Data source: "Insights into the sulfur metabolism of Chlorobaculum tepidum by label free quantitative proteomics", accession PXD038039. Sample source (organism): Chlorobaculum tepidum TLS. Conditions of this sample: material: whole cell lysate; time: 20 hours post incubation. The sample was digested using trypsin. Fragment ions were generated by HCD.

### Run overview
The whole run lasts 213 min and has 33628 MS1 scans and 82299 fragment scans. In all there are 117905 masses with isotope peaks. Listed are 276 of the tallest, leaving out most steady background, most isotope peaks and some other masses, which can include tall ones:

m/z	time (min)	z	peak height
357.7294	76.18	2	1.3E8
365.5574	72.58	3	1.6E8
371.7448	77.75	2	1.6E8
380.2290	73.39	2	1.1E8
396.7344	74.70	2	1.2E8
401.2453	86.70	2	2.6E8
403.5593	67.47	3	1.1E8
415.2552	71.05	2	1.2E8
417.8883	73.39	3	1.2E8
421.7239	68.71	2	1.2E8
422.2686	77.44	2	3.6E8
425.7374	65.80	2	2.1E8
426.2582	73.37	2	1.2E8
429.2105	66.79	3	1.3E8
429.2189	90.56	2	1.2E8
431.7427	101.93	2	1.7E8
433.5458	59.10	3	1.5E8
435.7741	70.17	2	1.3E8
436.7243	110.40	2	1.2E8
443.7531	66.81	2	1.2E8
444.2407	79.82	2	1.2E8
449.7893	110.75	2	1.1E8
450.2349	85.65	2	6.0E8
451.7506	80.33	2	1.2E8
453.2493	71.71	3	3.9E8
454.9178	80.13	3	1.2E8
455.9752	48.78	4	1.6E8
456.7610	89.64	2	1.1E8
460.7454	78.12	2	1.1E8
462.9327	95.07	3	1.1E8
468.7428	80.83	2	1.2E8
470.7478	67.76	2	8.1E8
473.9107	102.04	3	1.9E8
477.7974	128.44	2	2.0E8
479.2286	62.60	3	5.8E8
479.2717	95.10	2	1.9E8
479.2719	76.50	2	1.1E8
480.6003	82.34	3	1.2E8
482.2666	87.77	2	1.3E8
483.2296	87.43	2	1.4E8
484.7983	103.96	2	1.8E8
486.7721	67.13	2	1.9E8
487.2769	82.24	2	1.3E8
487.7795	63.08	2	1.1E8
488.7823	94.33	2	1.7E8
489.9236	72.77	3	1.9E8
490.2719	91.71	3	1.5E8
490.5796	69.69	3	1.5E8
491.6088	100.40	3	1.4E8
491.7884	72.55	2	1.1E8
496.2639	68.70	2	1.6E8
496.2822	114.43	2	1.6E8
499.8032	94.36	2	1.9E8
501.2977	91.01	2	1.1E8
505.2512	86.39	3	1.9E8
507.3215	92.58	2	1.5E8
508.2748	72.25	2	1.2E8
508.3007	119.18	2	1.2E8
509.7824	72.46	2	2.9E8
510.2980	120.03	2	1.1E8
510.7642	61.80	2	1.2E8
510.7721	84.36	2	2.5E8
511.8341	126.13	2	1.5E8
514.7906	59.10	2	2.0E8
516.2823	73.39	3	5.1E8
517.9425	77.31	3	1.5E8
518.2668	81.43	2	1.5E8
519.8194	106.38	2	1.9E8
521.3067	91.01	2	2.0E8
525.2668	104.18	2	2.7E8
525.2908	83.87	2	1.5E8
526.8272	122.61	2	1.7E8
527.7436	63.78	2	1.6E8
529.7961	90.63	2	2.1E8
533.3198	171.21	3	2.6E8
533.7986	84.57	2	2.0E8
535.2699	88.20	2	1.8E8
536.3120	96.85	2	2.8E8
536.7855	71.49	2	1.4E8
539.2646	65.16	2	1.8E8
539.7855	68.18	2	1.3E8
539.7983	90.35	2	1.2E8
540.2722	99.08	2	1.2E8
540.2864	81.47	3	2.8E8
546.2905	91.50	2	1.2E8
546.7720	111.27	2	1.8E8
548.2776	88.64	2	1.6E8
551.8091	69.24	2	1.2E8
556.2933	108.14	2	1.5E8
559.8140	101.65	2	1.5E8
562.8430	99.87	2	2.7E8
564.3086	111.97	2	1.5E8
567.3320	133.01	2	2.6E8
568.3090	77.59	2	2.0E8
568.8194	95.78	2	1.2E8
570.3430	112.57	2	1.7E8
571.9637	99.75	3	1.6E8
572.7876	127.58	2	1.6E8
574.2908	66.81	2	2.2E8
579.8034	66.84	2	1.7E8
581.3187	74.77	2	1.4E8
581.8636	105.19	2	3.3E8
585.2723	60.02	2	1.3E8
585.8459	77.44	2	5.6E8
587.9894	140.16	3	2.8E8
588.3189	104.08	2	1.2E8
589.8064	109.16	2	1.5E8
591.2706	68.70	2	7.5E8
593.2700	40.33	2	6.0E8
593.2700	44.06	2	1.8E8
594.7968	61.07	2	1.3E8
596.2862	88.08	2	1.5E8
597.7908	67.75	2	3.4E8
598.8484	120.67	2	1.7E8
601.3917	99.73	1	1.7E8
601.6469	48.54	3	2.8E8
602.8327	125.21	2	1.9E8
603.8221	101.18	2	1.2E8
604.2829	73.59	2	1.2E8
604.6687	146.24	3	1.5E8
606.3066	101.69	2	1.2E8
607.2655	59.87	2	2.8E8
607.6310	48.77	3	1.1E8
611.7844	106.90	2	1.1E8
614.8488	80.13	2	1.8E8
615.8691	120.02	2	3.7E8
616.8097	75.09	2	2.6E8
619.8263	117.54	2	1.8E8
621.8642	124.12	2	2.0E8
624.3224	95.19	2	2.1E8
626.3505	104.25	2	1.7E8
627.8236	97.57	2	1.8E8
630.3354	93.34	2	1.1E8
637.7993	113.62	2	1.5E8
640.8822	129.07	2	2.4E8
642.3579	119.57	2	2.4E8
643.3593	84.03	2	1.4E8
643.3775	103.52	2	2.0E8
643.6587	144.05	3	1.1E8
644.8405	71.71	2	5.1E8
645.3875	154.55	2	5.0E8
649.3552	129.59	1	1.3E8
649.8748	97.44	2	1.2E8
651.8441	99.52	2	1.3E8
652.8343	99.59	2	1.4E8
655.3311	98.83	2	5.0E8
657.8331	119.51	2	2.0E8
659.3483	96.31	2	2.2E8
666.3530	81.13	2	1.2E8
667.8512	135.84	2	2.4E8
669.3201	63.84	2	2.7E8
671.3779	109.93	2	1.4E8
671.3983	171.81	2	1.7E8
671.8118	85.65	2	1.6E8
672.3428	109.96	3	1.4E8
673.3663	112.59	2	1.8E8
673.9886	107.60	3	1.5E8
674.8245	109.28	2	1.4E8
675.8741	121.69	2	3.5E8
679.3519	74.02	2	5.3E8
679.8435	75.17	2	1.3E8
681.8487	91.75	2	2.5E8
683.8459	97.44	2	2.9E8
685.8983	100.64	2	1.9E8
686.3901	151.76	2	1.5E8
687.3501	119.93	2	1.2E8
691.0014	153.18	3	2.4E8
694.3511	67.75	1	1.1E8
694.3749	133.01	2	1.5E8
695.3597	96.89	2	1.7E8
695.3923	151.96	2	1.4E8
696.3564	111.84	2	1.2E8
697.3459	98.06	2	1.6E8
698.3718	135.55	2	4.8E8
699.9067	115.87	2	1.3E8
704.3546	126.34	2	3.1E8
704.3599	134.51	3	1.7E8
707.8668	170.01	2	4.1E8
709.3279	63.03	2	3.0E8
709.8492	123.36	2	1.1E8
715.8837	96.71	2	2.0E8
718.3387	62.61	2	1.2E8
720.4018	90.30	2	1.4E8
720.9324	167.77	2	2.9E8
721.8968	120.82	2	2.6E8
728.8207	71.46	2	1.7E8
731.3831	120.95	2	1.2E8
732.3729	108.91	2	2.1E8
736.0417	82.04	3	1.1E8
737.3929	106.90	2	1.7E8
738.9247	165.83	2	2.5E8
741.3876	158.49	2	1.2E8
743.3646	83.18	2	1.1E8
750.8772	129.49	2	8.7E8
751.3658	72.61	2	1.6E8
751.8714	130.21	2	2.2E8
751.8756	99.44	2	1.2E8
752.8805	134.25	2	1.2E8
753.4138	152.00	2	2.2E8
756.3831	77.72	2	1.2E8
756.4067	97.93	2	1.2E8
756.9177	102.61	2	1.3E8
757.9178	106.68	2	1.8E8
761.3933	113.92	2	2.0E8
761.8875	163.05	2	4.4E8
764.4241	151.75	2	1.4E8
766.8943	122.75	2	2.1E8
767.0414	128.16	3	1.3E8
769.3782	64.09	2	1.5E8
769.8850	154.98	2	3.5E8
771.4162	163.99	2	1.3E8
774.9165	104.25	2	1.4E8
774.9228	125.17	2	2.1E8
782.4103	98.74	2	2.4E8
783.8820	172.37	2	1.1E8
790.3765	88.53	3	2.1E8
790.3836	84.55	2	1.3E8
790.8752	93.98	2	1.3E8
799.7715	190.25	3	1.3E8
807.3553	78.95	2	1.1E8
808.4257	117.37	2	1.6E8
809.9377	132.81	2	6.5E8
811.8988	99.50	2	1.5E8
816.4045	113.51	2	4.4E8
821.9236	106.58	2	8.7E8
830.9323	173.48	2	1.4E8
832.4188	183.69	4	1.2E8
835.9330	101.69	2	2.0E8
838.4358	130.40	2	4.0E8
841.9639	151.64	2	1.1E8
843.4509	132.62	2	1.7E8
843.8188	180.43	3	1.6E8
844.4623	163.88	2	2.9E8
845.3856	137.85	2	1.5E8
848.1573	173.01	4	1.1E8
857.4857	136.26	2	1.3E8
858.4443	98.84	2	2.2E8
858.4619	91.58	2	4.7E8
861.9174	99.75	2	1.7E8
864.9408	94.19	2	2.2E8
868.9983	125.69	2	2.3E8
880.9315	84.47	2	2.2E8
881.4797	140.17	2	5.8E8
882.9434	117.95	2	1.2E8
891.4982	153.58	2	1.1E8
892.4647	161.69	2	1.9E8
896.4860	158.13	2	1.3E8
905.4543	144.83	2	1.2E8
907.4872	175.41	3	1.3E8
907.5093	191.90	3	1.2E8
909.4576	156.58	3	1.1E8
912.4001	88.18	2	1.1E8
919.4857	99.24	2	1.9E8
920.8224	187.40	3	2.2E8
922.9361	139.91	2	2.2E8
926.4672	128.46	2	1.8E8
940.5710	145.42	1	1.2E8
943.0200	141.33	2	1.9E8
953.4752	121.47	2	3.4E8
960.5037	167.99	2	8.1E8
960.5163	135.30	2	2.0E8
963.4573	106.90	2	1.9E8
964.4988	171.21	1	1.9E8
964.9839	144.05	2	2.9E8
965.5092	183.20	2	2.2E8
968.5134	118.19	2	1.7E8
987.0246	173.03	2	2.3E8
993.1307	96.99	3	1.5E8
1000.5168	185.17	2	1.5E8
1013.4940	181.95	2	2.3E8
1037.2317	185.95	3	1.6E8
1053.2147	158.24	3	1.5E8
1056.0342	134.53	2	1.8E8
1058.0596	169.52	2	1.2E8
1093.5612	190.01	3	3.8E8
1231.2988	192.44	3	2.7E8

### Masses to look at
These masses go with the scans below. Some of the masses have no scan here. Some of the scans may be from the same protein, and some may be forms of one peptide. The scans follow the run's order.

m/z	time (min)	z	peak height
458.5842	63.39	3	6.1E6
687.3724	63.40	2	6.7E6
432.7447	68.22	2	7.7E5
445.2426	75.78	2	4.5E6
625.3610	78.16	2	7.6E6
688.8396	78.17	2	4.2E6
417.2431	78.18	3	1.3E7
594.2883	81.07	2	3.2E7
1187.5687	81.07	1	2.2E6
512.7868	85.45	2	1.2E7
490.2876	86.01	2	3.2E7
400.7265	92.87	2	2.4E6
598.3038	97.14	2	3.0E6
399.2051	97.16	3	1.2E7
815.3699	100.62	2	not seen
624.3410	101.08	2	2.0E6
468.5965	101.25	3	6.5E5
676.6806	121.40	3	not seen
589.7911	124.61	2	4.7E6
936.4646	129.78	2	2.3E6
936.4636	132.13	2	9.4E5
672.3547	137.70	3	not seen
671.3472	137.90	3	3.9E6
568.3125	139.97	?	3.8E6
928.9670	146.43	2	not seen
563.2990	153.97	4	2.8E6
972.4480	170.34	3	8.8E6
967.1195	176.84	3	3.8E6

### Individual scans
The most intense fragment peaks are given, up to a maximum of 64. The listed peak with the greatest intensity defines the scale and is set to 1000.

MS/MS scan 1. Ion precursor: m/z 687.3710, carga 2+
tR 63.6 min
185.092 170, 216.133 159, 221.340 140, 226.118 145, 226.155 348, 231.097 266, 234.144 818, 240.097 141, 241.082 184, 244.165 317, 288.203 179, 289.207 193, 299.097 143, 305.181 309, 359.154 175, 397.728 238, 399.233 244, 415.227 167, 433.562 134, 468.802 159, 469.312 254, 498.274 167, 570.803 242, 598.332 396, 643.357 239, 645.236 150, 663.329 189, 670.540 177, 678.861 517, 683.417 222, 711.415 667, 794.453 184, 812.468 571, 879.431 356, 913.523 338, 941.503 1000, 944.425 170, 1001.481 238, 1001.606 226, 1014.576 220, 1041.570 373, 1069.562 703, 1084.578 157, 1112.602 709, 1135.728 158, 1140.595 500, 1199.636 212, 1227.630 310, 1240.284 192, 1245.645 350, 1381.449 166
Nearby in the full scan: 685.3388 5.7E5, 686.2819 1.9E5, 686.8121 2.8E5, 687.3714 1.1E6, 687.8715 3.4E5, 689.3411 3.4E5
First choice: RLEQAITEQASK
Certainty: 99%
Competing matches: none close
Peak annotations:
ion	m/z
y2-H2O	216.13
int(TE)	231.10
y2	234.14
y3	305.18
int(TEQ)	359.15
b7-H2O^2	397.73
b3	399.23
y4-H2O	415.23
b10^2	570.80
b5	598.33
y6	663.33
prec-NH3^2	678.86
a6	683.42
b6	711.42
b7-H2O	794.45
b7	812.47
b8	941.50
a9	1041.57
b9	1069.56
a10	1112.60
b10	1140.60
a11	1199.64
b11	1227.63

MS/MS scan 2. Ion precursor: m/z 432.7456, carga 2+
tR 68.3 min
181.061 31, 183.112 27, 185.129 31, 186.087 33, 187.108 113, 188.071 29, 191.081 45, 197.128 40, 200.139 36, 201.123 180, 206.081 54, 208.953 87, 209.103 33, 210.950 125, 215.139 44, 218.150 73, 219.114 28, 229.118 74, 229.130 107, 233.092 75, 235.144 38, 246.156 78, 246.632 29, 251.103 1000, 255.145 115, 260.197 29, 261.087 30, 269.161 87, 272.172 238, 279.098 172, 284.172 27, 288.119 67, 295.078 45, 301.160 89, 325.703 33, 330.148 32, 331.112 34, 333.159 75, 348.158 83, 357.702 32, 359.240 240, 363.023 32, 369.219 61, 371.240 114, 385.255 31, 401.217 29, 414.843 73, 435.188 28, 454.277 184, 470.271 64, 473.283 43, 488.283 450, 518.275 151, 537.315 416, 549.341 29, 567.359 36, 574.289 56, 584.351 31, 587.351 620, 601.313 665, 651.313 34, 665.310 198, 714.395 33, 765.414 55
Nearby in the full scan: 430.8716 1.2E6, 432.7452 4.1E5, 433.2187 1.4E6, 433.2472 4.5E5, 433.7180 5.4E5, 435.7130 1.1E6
First choice: VSEAFIAK
Certainty: 90%
Competing matches: none close
Peak annotations:
ion	m/z
b2	187.11
y2-H2O	200.14
y2-NH3	201.12
y2	218.15
y5	549.34
y7	765.41
Another precursor seems to contribute: SIM(+15.99)M(+15.99)VPR (2+, m/z 433.22): y2 272.17, b3 348.16, y3 371.24, y4 518.28, y5 665.31

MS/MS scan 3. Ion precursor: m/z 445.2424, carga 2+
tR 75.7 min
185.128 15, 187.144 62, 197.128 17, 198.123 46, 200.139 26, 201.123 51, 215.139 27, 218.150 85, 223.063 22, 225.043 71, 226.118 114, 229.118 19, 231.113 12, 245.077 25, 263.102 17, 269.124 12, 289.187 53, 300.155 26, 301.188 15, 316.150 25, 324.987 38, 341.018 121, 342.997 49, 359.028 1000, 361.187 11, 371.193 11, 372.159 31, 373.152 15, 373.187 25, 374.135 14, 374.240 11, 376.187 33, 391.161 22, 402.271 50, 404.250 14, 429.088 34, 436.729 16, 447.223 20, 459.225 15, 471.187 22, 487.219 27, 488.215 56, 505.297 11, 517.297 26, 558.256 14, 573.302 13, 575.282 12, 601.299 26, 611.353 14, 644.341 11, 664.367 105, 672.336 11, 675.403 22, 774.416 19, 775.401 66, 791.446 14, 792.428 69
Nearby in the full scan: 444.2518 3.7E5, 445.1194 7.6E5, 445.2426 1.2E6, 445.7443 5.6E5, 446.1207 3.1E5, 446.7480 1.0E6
First choice: PQFDLAAK
Certainty: 99%
Competing matches: none close
Peak annotations:
ion	m/z
a2	198.12
y2-H2O	200.14
y2-NH3	201.12
y2	218.15
b2	226.12
y3	289.19
int(DLA)	300.16
int(DLAA)	371.19
b3	373.19
int(FDL)	376.19
int(QFD)	391.16
y4	402.27
prec-NH3^2	436.73
int(FDLA)	447.22
b4-NH3	471.19
b4	488.22
y5	517.30
a5	573.30
b5	601.30
a6	644.34
y6	664.37
b6	672.34
y7-H2O	774.42
y7-NH3	775.40
y7	792.43

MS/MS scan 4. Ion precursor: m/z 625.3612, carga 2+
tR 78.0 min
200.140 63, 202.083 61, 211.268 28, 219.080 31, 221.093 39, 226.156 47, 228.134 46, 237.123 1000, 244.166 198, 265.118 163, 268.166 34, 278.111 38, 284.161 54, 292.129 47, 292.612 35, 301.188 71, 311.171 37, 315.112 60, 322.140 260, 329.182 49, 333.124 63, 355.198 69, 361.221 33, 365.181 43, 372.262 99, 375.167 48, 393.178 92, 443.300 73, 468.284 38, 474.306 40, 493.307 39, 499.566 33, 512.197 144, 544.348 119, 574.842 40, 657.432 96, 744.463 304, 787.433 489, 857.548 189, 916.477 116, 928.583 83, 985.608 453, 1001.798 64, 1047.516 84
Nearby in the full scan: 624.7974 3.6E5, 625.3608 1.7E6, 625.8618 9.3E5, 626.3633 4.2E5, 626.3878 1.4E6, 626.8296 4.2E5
First choice: TYGALSLTAKPK
Certainty: 99%
Competing matches: none close
Peak annotations:
ion	m/z
int(AK)	200.14
int(YG)	221.09
y2-H2O	226.16
a2	237.12
y2	244.17
b2	265.12
int(YGA)	292.13
int(TAK)	301.19
b3	322.14
int(GALS)	329.18
a4	365.18
y3	372.26
b4-H2O	375.17
b4	393.18
y4	443.30
y10^2	493.31
y5	544.35
y11^2	574.84
y6	657.43
y7	744.46
y8	857.55
y9	928.58
y10	985.61

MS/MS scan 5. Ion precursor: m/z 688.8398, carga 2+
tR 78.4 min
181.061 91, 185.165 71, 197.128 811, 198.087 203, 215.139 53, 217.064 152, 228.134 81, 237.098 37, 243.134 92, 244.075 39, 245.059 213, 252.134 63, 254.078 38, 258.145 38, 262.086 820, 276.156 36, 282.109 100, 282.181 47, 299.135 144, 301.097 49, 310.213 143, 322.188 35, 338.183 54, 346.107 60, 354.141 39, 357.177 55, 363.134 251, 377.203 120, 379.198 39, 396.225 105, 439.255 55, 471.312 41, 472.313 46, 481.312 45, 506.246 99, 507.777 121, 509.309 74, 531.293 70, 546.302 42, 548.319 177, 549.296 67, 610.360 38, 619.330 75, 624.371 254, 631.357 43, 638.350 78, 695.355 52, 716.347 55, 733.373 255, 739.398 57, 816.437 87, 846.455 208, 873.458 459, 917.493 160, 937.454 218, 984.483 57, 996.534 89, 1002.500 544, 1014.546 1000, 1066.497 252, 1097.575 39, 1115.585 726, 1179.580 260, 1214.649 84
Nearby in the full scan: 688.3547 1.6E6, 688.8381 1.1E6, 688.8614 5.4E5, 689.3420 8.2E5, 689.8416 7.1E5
First choice: M(+15.99)NTPAINLETEK
Certainty: 99%
Competing matches: none close
Peak annotations:
ion	m/z
b2-CH4SO	198.09
int(LE-CO)	215.14
int(IN)	228.13
int(LE)	243.13
b2-H2O	244.08
b2-NH3	245.06
y2-H2O	258.15
b2	262.09
y2	276.16
int(PAI)	282.18
b3-CH4SO	299.14
b3-NH3	346.11
int(NLE)	357.18
b3	363.13
y3	377.20
int(PAIN)	396.23
y4	506.25
y9^2	507.78
int(PAINL)	509.31
y10-H2O^2	549.30
y5	619.33
int(PAINLE)	638.35
y6-NH3	716.35
y6	733.37
y7	846.46
y8	917.49
y9-H2O	996.53
y9	1014.55
y10-H2O	1097.58
y10	1115.59

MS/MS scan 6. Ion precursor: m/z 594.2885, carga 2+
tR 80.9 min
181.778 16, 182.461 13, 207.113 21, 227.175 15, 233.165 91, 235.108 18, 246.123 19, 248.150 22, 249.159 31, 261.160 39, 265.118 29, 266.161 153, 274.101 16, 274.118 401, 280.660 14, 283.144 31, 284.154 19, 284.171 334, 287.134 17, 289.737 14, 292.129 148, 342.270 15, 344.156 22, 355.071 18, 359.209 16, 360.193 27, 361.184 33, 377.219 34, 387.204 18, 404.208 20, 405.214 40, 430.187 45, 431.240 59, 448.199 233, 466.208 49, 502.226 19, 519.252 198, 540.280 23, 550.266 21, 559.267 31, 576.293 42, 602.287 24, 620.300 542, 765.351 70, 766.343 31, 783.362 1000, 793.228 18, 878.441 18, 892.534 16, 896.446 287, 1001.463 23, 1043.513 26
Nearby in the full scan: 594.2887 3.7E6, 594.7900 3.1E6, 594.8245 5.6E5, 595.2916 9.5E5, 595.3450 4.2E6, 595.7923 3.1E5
First choice: GSFLYTASGER
Certainty: 99%
Competing matches: none close
Peak annotations:
ion	m/z
int(SF-CO)	207.11
int(FL-CO)	233.17
int(SF)	235.11
int(FL)	261.16
int(YT)	265.12
int(SGE)	274.10
b3-H2O	274.12
y2-NH3	287.13
b3	292.13
y3-NH3	344.16
y3	361.18
a4	377.22
b4-H2O	387.20
b4	405.21
y5-NH3	502.23
y5	519.25
b5-H2O	550.27
y6-H2O	602.29
y6	620.30
y7-H2O	765.35
y7-NH3	766.34
y7	783.36
y8-H2O	878.44
y8	896.45
y9	1043.51

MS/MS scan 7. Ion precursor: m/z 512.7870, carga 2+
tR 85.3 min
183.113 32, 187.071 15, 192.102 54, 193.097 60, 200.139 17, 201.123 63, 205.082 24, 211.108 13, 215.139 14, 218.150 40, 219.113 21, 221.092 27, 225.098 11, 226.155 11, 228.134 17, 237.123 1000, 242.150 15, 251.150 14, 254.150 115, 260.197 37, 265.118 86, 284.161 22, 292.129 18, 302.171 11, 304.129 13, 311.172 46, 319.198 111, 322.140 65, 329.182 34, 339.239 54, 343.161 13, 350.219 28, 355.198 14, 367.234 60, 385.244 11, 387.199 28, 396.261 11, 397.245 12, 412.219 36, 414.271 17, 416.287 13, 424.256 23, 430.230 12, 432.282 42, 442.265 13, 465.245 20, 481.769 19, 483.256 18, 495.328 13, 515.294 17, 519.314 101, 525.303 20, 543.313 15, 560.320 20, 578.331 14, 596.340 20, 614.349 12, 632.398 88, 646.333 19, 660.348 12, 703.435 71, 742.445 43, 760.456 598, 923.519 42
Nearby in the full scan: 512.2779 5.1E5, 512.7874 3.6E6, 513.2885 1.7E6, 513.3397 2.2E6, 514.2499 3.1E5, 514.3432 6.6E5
Compared with scan 4, this peptide measures about 225.15 Da lighter. Shared peaks include scan 4's b2 and b3. Moved by the same mass: that scan's y4 to 218.15 (y2 here), y5 to 319.20 (y3 here), y6 to 432.28 (y4 here), y7 to 519.31 (y5 here), y8 to 632.40 (y6 here).
First choice: TYGALSLTAK
Certainty: 99%
Competing matches: none close
Peak annotations:
ion	m/z
int(YG-CO)	193.10
y2-H2O	200.14
y2-NH3	201.12
int(LT)	215.14
y2	218.15
int(YG)	221.09
a2	237.12
int(GAL)	242.15
b2	265.12
int(YGA)	292.13
y3-NH3	302.17
b3-H2O	304.13
y3	319.20
b3	322.14
int(GALS)	329.18
int(ALSL)	385.24
y4-H2O	414.27
y4	432.28
y5	519.31
y6	632.40
y7	703.44
y8-H2O	742.45
y8	760.46
y9	923.52

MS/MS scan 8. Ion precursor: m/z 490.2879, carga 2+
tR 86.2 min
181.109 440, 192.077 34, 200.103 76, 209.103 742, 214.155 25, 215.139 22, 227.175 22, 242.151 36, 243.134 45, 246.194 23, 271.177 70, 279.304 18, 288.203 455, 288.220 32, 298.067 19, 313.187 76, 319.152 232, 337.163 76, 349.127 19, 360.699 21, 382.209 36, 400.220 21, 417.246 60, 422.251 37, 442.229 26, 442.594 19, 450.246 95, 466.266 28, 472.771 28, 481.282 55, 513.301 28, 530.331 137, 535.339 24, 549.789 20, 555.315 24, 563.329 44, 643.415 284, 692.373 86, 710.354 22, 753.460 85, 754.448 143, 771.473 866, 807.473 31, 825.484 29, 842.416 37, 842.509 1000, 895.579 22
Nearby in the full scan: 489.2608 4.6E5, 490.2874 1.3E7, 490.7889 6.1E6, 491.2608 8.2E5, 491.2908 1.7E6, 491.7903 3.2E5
First choice: HAQILEIR
Certainty: 99%
Competing matches: none close
Peak annotations:
ion	m/z
a2	181.11
int(AQ)	200.10
b2	209.10
int(QI-CO)	214.16
int(LE-CO)	215.14
int(IL)	227.18
int(QI)	242.15
int(LE)	243.13
y2-NH3	271.18
y2	288.20
int(AQI)	313.19
b3-H2O	319.15
b3	337.16
y3-NH3	400.22
y3	417.25
a4	422.25
b4	450.25
prec-H2O^2	481.28
y4-NH3	513.30
y4	530.33
a5	535.34
b5	563.33
y5	643.42
b6	692.37
y6-H2O	753.46
y6-NH3	754.45
y6	771.47
y7-NH3	825.48
y7	842.51

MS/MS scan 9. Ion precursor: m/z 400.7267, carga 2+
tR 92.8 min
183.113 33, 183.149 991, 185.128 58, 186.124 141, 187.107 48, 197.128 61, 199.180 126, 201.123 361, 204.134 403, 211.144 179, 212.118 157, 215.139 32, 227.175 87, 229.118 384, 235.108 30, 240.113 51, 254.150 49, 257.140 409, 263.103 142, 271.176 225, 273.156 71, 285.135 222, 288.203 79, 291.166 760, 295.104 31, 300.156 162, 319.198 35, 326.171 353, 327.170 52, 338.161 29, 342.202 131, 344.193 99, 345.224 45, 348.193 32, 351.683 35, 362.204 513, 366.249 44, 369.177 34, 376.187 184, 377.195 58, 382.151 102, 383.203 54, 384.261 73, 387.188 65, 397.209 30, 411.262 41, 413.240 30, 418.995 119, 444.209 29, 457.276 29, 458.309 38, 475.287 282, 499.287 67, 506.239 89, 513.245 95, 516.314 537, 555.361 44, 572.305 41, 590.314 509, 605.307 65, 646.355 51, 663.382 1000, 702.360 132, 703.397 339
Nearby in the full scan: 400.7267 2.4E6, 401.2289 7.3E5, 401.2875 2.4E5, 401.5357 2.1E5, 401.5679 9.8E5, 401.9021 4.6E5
First choice: PLDIASGK
Certainty: 90%
Competing matches: none close
Peak annotations:
ion	m/z
a2	183.15
int(IA)	185.13
y2-H2O	186.12
y2-NH3	187.11
int(LD-CO)	201.12
y2	204.13
b2	211.14
int(LD)	229.12
y3-H2O	273.16
y3	291.17
int(DIA)	300.16
b3	326.17
int(LDI)	342.20
y4-H2O	344.19
y4	362.20
int(DIAS)	387.19
int(LDIA)	413.24
y5-H2O	457.28
y5	475.29
y6-H2O	572.31
y6	590.31
y7	703.40

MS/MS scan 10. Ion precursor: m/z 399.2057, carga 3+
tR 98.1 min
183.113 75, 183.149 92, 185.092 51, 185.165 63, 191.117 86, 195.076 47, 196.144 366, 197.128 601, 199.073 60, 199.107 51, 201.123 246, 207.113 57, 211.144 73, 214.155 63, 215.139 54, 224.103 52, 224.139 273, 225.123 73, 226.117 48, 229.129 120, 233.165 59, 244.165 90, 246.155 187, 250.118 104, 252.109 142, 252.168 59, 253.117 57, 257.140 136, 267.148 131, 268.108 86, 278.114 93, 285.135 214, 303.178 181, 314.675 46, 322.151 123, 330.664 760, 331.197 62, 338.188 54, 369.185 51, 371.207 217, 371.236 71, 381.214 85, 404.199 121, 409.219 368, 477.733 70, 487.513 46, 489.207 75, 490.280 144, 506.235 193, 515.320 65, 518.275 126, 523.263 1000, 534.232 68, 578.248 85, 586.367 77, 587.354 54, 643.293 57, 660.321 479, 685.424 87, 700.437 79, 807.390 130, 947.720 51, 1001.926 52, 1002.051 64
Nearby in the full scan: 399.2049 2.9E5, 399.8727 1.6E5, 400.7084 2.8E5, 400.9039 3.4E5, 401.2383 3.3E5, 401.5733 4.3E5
First choice: QLFFHNYAR
Certainty: 99%
Competing matches: none close
Peak annotations:
ion	m/z
a2	214.16
b2-H2O	224.14
b2-NH3	225.12
y2-NH3	229.13
y2	246.16
int(NY-CO)	250.12
int(HN)	252.11
int(FH-CO)	257.14
int(NY)	278.11
int(FH)	285.14
y5-NH3^2	322.15
y5^2	330.66
b3-H2O	371.21
y6^2	404.20
y3	409.22
y7^2	477.73
y4-NH3	506.24
b4-H2O	518.28
y4	523.26
y5-NH3	643.29
y5	660.32
y6	807.39

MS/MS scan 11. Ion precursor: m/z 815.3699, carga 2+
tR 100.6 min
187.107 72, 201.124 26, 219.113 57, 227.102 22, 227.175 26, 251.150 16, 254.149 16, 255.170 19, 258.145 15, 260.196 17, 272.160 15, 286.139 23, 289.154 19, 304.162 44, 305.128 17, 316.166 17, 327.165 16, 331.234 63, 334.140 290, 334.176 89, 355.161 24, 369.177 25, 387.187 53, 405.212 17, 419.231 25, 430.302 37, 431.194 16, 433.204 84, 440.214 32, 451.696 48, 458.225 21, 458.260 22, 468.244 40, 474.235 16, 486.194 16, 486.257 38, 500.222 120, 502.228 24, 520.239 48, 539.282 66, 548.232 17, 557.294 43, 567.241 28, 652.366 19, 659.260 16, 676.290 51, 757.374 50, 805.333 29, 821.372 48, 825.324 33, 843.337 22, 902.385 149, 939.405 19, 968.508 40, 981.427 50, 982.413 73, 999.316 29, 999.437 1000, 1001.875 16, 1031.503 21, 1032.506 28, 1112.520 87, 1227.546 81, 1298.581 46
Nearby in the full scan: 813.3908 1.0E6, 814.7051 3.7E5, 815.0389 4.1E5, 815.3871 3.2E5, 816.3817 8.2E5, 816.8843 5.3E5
First choice: unknown

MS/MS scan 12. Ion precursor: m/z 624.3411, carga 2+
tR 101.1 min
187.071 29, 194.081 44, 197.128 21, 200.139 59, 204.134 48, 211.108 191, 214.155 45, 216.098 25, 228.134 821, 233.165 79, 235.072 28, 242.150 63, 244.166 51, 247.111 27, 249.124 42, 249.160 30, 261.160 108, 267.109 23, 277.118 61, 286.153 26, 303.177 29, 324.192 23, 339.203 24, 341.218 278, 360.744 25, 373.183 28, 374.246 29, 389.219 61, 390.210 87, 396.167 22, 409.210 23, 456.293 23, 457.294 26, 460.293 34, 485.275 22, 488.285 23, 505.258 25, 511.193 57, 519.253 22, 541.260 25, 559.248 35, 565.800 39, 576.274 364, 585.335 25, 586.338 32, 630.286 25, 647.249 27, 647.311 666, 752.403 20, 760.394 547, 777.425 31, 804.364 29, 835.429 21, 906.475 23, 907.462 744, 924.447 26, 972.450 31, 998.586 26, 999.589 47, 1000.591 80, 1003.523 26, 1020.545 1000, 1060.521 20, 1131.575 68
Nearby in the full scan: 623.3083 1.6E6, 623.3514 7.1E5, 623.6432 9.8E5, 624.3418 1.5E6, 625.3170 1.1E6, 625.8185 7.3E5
First choice: VQLFIAGESQR
Certainty: 99%
Competing matches: none close
Peak annotations:
ion	m/z
int(GE)	187.07
a2	200.14
b2-NH3	211.11
int(QL-CO)	214.16
int(SQ)	216.10
b2	228.13
int(LF-CO)	233.17
int(QL)	242.15
int(LF)	261.16
y2-NH3	286.15
y2	303.18
b3-NH3	324.19
b3	341.22
y3-NH3	373.18
int(LFI)	374.25
int(QLF)	389.22
y3	390.21
a4	460.29
b4	488.29
y4	519.25
y5-NH3	559.25
y10-H2O^2	565.80
y5	576.27
y6-NH3	630.29
y6	647.31
y7	760.39
y8	907.46
y9-NH3	1003.52
y9	1020.55
y10-NH3	1131.58

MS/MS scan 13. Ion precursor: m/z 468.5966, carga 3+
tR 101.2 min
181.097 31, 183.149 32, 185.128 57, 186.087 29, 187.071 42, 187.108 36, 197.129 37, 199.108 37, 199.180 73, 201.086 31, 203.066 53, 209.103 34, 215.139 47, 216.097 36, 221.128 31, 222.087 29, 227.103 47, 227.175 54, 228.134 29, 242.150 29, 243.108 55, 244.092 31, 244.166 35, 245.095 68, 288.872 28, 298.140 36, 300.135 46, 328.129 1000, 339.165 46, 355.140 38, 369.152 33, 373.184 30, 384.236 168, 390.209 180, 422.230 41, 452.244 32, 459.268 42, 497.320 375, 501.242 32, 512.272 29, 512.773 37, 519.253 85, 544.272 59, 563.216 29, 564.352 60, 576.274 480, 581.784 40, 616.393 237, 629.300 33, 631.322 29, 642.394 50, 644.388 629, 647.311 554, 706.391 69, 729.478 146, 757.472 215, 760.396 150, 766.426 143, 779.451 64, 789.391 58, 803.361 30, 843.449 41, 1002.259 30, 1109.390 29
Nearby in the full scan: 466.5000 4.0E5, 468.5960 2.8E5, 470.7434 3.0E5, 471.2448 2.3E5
Relative to scan 12, the neutral mass is about 156.10 Da heavier. Shared peaks include that scan's y3, y4, y5, y6 and y7. Moved by the same mass: scan 12's b2 to 384.24 (b3 here), b3 to 497.32 (b4 here), b4 to 644.39 (b5 here).
First choice: RVQLFIAGESQR
Certainty: 99%
Competing matches: none close
Peak annotations:
ion	m/z
int(IA)	185.13
int(GE)	187.07
int(SQ)	216.10
int(VQ)	228.13
int(QL)	242.15
y3-NH3	373.18
b3	384.24
y3	390.21
b4	497.32
y4-H2O	501.24
y4	519.25
y5	576.27
a5	616.39
y6-H2O	629.30
b5	644.39
y6	647.31
a6	729.48
b6	757.47
y7	760.40

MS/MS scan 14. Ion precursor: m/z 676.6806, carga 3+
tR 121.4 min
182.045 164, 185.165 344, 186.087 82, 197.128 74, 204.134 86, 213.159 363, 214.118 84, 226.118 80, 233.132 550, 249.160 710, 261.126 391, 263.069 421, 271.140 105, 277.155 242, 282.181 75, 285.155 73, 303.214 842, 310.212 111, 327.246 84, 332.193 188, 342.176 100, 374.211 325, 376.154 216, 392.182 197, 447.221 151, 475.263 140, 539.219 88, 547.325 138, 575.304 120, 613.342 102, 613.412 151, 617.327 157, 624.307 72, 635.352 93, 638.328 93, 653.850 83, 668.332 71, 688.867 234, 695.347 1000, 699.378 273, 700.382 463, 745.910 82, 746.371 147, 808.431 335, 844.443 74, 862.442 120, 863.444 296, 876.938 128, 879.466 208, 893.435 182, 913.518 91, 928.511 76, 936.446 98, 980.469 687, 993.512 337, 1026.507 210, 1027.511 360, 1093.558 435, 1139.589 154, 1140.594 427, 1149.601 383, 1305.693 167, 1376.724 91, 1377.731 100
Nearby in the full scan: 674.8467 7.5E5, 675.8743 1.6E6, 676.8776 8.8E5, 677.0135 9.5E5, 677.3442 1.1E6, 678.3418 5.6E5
First choice: YLDM(+15.99)IAGVGVNAIGYGDKR
Certainty: 99%
Competing matches: none close
Peak annotations:
ion	m/z
int(GVG)	214.12
a2	249.16
int(GVN)	271.14
b2	277.16
int(VNA)	285.16
y2	303.21
int(GVNA)	342.18
int(LDM(+15.99))	376.15
b3	392.18
y4	475.26
b4	539.22
y11^2	575.30
y5	638.33
y14^2	688.87
y6	695.35
y7	808.43
y8-NH3	862.44
y8	879.47
b9	936.45
y9	993.51
y11	1149.60
y13	1305.69
y14	1376.72
y14 13C	1377.73

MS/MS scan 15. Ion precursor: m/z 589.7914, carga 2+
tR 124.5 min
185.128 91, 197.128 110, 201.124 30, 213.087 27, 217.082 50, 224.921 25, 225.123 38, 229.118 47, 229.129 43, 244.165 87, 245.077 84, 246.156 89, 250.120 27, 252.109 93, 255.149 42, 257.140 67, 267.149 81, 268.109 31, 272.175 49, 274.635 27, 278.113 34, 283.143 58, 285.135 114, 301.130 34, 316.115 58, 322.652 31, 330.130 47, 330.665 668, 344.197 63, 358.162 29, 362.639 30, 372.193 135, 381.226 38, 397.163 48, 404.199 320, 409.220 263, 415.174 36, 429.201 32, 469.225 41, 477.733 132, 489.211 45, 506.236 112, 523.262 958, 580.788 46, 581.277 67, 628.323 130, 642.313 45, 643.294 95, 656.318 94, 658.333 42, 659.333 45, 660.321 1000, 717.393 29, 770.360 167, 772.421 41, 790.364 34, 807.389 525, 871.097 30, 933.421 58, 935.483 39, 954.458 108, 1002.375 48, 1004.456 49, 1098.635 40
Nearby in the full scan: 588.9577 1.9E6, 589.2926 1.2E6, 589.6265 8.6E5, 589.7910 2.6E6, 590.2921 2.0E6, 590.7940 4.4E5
Relative to scan 10, this peptide measures about 17.03 Da lighter. Recurring here: that scan's y2, y3, y4, y5, y5^2, y6, y6^2 and y7^2.
First choice: (-17.03)-QLFFHNYAR
Certainty: 99%
Competing matches: none close
Peak annotations:
ion	m/z
a2	197.13
b2	225.12
y2-NH3	229.13
y2	246.16
int(NY-CO)	250.12
int(HN)	252.11
int(FH-CO)	257.14
int(NY)	278.11
int(FH)	285.14
y5^2	330.67
a3	344.20
b3	372.19
y6^2	404.20
y3	409.22
int(HNY)	415.17
y7^2	477.73
y4-NH3	506.24
y4	523.26
prec-H2O^2	580.79
prec-NH3^2	581.28
a5	628.32
y5-NH3	643.29
b5	656.32
y5	660.32
b6	770.36
y6-NH3	790.36
y6	807.39
b7	933.42
y7	954.46
b8	1004.46

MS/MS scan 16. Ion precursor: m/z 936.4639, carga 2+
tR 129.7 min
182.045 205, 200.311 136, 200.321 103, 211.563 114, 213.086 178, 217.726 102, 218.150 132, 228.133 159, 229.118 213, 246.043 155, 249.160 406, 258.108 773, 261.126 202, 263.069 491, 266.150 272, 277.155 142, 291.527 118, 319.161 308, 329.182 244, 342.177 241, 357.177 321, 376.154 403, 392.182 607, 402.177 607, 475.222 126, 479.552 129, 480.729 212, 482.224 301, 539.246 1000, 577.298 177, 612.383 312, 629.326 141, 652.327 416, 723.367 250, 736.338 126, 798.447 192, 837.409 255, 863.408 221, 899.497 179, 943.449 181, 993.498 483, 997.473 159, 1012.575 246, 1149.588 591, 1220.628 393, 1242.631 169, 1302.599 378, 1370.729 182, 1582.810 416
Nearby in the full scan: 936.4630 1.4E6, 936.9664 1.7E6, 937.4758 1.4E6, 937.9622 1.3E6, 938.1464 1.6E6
Relative to scan 14, the neutral mass is about 156.11 Da lighter. Shared peaks include that scan's b2 and b3. Moved by the same mass: that scan's y4 to 319.16 (y3 here), y5 to 482.22 (y4 here), y6 to 539.25 (y5 here), y7 to 652.33 (y6 here), y8 to 723.37 (y7 here).
First choice: YLDM(+15.99)IAGVGVNAIGYGDK
Certainty: 99%
Competing matches: none close
Peak annotations:
ion	m/z
int(AGV)	228.13
a2	249.16
b2	277.16
y3	319.16
int(GVNA)	342.18
int(LDM(+15.99))	376.15
b3	392.18
b4-CH4SO	475.22
y4	482.22
y5	539.25
y6	652.33
y7	723.37
y8	837.41
y10	993.50
y12	1149.59
y13	1220.63
Another precursor seems to contribute: TYHVTFNPPAVPDKDDLTGEPLVQR (3+, m/z 937.14): b3 402.18, y5 612.38, y7 798.45, b7 863.41, y8 899.50, y9 1012.58, y11 1242.63, y12 1370.73, y14 1582.81

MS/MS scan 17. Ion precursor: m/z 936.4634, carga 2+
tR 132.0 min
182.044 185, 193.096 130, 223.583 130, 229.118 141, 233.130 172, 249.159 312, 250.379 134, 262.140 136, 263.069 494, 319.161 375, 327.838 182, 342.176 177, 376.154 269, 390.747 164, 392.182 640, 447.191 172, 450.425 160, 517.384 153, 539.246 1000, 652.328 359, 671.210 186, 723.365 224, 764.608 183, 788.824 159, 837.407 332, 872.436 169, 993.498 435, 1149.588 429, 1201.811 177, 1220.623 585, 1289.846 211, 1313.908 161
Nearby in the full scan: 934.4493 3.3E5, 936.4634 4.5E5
The same precursor as scan 16, but 2 min later. The peaks in common include scan 16's y3, y5, y6, y7, y8, y10, y12 and y13.
First choice: YLDM(+15.99)IAGVGVNAIGYGDK
Certainty: 99%
Competing matches: none close
Peak annotations:
ion	m/z
int(LD)	229.12
a2	249.16
y2	262.14
int(DM(+15.99))	263.07
y3	319.16
int(GVNA)	342.18
int(LDM(+15.99))	376.15
b3	392.18
int(DM(+15.99)IA)	447.19
y5	539.25
y6	652.33
y7	723.37
y8	837.41
y10	993.50
y12	1149.59
y13	1220.62

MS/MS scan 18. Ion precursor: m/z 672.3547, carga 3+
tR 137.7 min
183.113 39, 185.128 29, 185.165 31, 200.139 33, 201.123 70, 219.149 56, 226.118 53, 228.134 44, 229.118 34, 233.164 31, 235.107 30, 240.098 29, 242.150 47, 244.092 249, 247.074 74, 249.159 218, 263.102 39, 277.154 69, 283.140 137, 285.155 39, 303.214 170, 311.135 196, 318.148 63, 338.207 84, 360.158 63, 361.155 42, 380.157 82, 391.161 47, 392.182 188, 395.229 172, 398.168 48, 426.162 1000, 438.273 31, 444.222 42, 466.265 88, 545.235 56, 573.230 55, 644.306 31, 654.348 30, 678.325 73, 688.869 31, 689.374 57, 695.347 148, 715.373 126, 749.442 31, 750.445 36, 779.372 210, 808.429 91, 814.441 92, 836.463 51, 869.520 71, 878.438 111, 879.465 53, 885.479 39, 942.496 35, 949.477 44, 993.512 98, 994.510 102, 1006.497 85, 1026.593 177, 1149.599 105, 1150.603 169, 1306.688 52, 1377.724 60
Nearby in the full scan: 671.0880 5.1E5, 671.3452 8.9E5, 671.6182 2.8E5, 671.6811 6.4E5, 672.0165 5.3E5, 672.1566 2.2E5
First choice: YLDMIAGVGVNAIGYGDKR via the M+3 peak
Certainty: 90%
Competing matches: none close
Peak annotations:
ion	m/z
int(AGV)	228.13
int(IAG)	242.15
a2	249.16
b2	277.15
int(VNA)	285.16
y2	303.21
int(LDM)	360.16
b3	392.18
y6-NH3	678.33
y14^2	688.87
y14^2 13C	689.37
y6	695.35
y7	808.43
y8	879.47
y9	993.51
y9 13C	994.51
y11	1149.60
y11 13C	1150.60

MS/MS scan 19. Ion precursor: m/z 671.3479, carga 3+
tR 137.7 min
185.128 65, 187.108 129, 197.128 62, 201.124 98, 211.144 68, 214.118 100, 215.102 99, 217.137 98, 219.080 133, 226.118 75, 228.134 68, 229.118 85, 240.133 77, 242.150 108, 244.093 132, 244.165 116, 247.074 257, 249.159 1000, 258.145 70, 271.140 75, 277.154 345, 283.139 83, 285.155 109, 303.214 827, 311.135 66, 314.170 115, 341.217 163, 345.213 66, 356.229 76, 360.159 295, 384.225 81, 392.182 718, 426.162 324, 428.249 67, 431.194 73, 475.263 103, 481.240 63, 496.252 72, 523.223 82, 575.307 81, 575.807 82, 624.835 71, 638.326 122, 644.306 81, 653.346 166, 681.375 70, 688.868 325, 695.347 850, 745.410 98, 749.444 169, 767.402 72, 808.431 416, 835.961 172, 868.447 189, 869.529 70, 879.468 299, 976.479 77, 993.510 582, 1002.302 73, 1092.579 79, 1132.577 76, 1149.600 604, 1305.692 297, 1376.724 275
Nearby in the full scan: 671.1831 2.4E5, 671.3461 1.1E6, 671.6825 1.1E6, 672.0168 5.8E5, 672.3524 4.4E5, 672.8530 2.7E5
Against scan 14, this peptide measures about 16.00 Da lighter. Recurring here: scan 14's y7, y8, y9, y11, y11^2, y13, y14 and y14^2. Moved by the same mass: scan 14's b4 to 523.22.
First choice: YLDMIAGVGVNAIGYGDKR
Certainty: 99%
Competing matches: none close
Peak annotations:
ion	m/z
int(IA)	185.13
int(LD-CO)	201.12
int(VN)	214.12
int(DM-CO)	219.08
int(AGV)	228.13
int(LD)	229.12
int(IAG)	242.15
int(DM)	247.07
a2	249.16
int(GVN)	271.14
b2	277.15
int(VNA)	285.16
y2	303.21
int(IAGV)	341.22
int(LDM)	360.16
b3	392.18
int(DMIA)	431.19
y4	475.26
b4	523.22
y11^2	575.31
y11^2 13C	575.81
y12^2	624.84
y5	638.33
y13^2	653.35
y14^2	688.87
y6	695.35
y15^2	745.41
y7	808.43
y17^2	868.45
y8	879.47
y9-NH3	976.48
y9	993.51
y10	1092.58
y11-NH3	1132.58
y11	1149.60
y13	1305.69
y14	1376.72

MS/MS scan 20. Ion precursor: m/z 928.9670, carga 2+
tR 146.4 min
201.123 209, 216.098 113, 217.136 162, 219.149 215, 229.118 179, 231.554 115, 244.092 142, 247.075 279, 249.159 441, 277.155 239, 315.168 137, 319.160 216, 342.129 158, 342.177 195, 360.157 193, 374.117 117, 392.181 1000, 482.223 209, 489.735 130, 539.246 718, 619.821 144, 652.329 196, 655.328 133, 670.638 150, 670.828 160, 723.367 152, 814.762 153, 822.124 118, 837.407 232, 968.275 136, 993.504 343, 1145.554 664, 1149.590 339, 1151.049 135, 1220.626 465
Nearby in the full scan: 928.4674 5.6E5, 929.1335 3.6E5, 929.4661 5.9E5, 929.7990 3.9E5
First choice: YLDMIAGVGVNAIGYGDK via the M+1 peak
Certainty: 99%
Competing matches: none close
Peak annotations:
ion	m/z
int(LD-CO)	201.12
int(LD)	229.12
int(DM)	247.08
a2	249.16
b2	277.16
y3	319.16
int(GVNA)	342.18
int(LDM)	360.16
b3	392.18
y4	482.22
y5	539.25
y6	652.33
y7	723.37
y8	837.41
y10	993.50
y12	1149.59
y13	1220.63

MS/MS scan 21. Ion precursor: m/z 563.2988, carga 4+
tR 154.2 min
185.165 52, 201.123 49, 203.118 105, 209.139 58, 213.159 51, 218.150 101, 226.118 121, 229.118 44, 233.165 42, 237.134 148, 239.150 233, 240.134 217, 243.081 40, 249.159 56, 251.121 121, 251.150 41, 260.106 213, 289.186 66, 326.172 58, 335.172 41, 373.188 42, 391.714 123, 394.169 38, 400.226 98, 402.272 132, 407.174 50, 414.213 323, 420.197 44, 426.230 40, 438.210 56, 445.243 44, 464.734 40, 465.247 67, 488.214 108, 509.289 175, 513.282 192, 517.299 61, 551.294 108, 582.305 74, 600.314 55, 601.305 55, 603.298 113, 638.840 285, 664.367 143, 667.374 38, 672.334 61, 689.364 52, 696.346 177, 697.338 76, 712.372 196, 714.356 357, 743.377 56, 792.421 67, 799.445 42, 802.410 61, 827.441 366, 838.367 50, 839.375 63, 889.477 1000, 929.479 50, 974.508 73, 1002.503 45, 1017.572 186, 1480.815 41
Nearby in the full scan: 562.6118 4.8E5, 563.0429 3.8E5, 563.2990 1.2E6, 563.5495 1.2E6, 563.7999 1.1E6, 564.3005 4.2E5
Compared with scan 3, the neutral mass is about 1360.70 Da heavier. The peaks in common include scan 3's y2, y3, y4, y5, y6 and y7.
First choice: YIHVSNLFMQKPQFDLAAK
Certainty: 99%
Competing matches: none close
Peak annotations:
ion	m/z
y2-NH3	201.12
int(HV-CO)	209.14
y2	218.15
int(PQ)	226.12
int(DL)	229.12
int(HV)	237.13
a2	249.16
int(IH)	251.15
int(MQ)	260.11
y3	289.19
int(PQF)	373.19
y4	402.27
int(FMQ)	407.17
b3	414.21
y11^3	426.23
int(HVSN)	438.21
y8^2	445.24
int(PQFD)	488.21
y9^2	509.29
b4	513.28
y5	517.30
b5-H2O	582.31
b5	600.31
y11^2	638.84
y6	664.37
int(PQFDLA)	672.33
b6-H2O	696.35
y12^2	712.37
b6	714.36
y7	792.42
a7	799.45
b7	827.44
y8	889.48
b8	974.51
y9	1017.57

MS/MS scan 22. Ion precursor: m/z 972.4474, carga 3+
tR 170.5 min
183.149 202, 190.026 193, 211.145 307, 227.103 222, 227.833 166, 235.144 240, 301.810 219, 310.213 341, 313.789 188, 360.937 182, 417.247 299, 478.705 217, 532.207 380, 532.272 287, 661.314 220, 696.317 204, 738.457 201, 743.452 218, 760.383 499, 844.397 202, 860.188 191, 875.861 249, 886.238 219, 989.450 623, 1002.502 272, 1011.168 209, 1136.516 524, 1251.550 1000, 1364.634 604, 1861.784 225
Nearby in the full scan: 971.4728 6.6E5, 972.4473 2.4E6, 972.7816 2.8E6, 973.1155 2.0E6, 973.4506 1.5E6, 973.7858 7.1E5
First choice: YVDGFEPLVPETGM(+15.99)IDFNDVEDLER
Certainty: 90%
Competing matches: none close
Peak annotations:
ion	m/z
int(PL-CO)	183.15
int(PL)	211.15
int(EP)	227.10
a2	235.14
int(PLV)	310.21
y3	417.25
int(PETGM(+15.99))	532.21
y4	532.27
y5	661.31
y6	760.38
y8	989.45
b9-H2O	1002.50
y9	1136.52
y10	1251.55
y11	1364.63

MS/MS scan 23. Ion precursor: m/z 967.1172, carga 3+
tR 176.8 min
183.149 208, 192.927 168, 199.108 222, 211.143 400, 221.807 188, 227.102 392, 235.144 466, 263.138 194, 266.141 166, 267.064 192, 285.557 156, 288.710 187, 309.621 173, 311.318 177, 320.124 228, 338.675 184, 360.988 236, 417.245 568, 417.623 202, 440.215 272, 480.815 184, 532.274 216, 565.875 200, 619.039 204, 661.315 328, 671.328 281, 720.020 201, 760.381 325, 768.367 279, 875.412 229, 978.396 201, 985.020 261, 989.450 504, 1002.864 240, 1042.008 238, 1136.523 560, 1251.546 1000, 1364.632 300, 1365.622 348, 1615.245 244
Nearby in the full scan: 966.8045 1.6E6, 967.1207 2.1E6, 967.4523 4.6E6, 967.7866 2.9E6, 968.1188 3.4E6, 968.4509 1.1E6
Against scan 22, the neutral mass is about 15.99 Da lighter. Shared peaks include that scan's y3, y4, y5, y6, y8, y9, y10 and y11.
First choice: YVDGFEPLVPETGMIDFNDVEDLER
Certainty: 90%
Competing matches: none close
Peak annotations:
ion	m/z
int(PL-CO)	183.15
int(EP-CO)	199.11
int(PL)	211.14
int(EP)	227.10
a2	235.14
b2	263.14
int(DGF)	320.12
y3	417.25
y4	532.27
y5	661.32
y6	760.38
y7	875.41
y8	989.45
y9	1136.52
y10	1251.55
y11	1364.63

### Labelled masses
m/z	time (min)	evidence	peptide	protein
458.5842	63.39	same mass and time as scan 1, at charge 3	RLEQAITEQASK	argD
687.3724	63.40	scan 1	RLEQAITEQASK	argD
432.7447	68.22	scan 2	VSEAFIAK	argD
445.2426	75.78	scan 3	PQFDLAAK	argD
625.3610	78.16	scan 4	TYGALSLTAKPK	argD
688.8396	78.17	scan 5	M(+15.99)NTPAINLETEK	argD
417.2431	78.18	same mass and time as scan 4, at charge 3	TYGALSLTAKPK	argD
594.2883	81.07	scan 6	GSFLYTASGER	argD
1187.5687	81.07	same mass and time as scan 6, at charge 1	GSFLYTASGER	argD
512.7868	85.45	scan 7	TYGALSLTAK	argD
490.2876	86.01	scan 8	HAQILEIR	argD
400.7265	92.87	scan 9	PLDIASGK	argD
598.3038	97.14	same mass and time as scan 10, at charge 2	QLFFHNYAR	argD
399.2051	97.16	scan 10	QLFFHNYAR	argD
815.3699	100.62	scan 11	unknown	-
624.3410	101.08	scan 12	VQLFIAGESQR	tRNA threonylcarbamoyladenosine biosynthesis protein TsaE (Q8KG30)
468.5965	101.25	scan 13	RVQLFIAGESQR	tRNA threonylcarbamoyladenosine biosynthesis protein TsaE (Q8KG30)
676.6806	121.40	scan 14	YLDM(+15.99)IAGVGVNAIGYGDKR	argD
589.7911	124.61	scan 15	(-17.03)-QLFFHNYAR	argD
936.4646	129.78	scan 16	YLDM(+15.99)IAGVGVNAIGYGDK	argD
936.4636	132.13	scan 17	YLDM(+15.99)IAGVGVNAIGYGDK	argD
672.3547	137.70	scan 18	YLDMIAGVGVNAIGYGDKR via the M+3 peak	argD
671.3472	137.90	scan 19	YLDMIAGVGVNAIGYGDKR	argD
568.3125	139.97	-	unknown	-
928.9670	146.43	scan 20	YLDMIAGVGVNAIGYGDK via the M+1 peak	argD
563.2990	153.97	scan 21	YIHVSNLFMQKPQFDLAAK	argD
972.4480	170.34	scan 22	YVDGFEPLVPETGM(+15.99)IDFNDVEDLER	argD
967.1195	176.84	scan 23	YVDGFEPLVPETGMIDFNDVEDLER	argD

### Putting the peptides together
- Scans 1, 2, 3, 4, 5, 6, 7, 8, 9, 10, 14, 15, 16, 17, 18, 19, 20, 21, 22 and 23: 14 peptides of Acetylornithine aminotransferase (argD, P59316). These scans cover residues 1-21, 23-90, 143-179, 202-209 and 327-334 of its 400 residues.
- Scans 12 and 13: 2 peptides of tRNA threonylcarbamoyladenosine biosynthesis protein TsaE (CT0138, Q8KG30). These scans cover residues 126-137 of its 142 residues.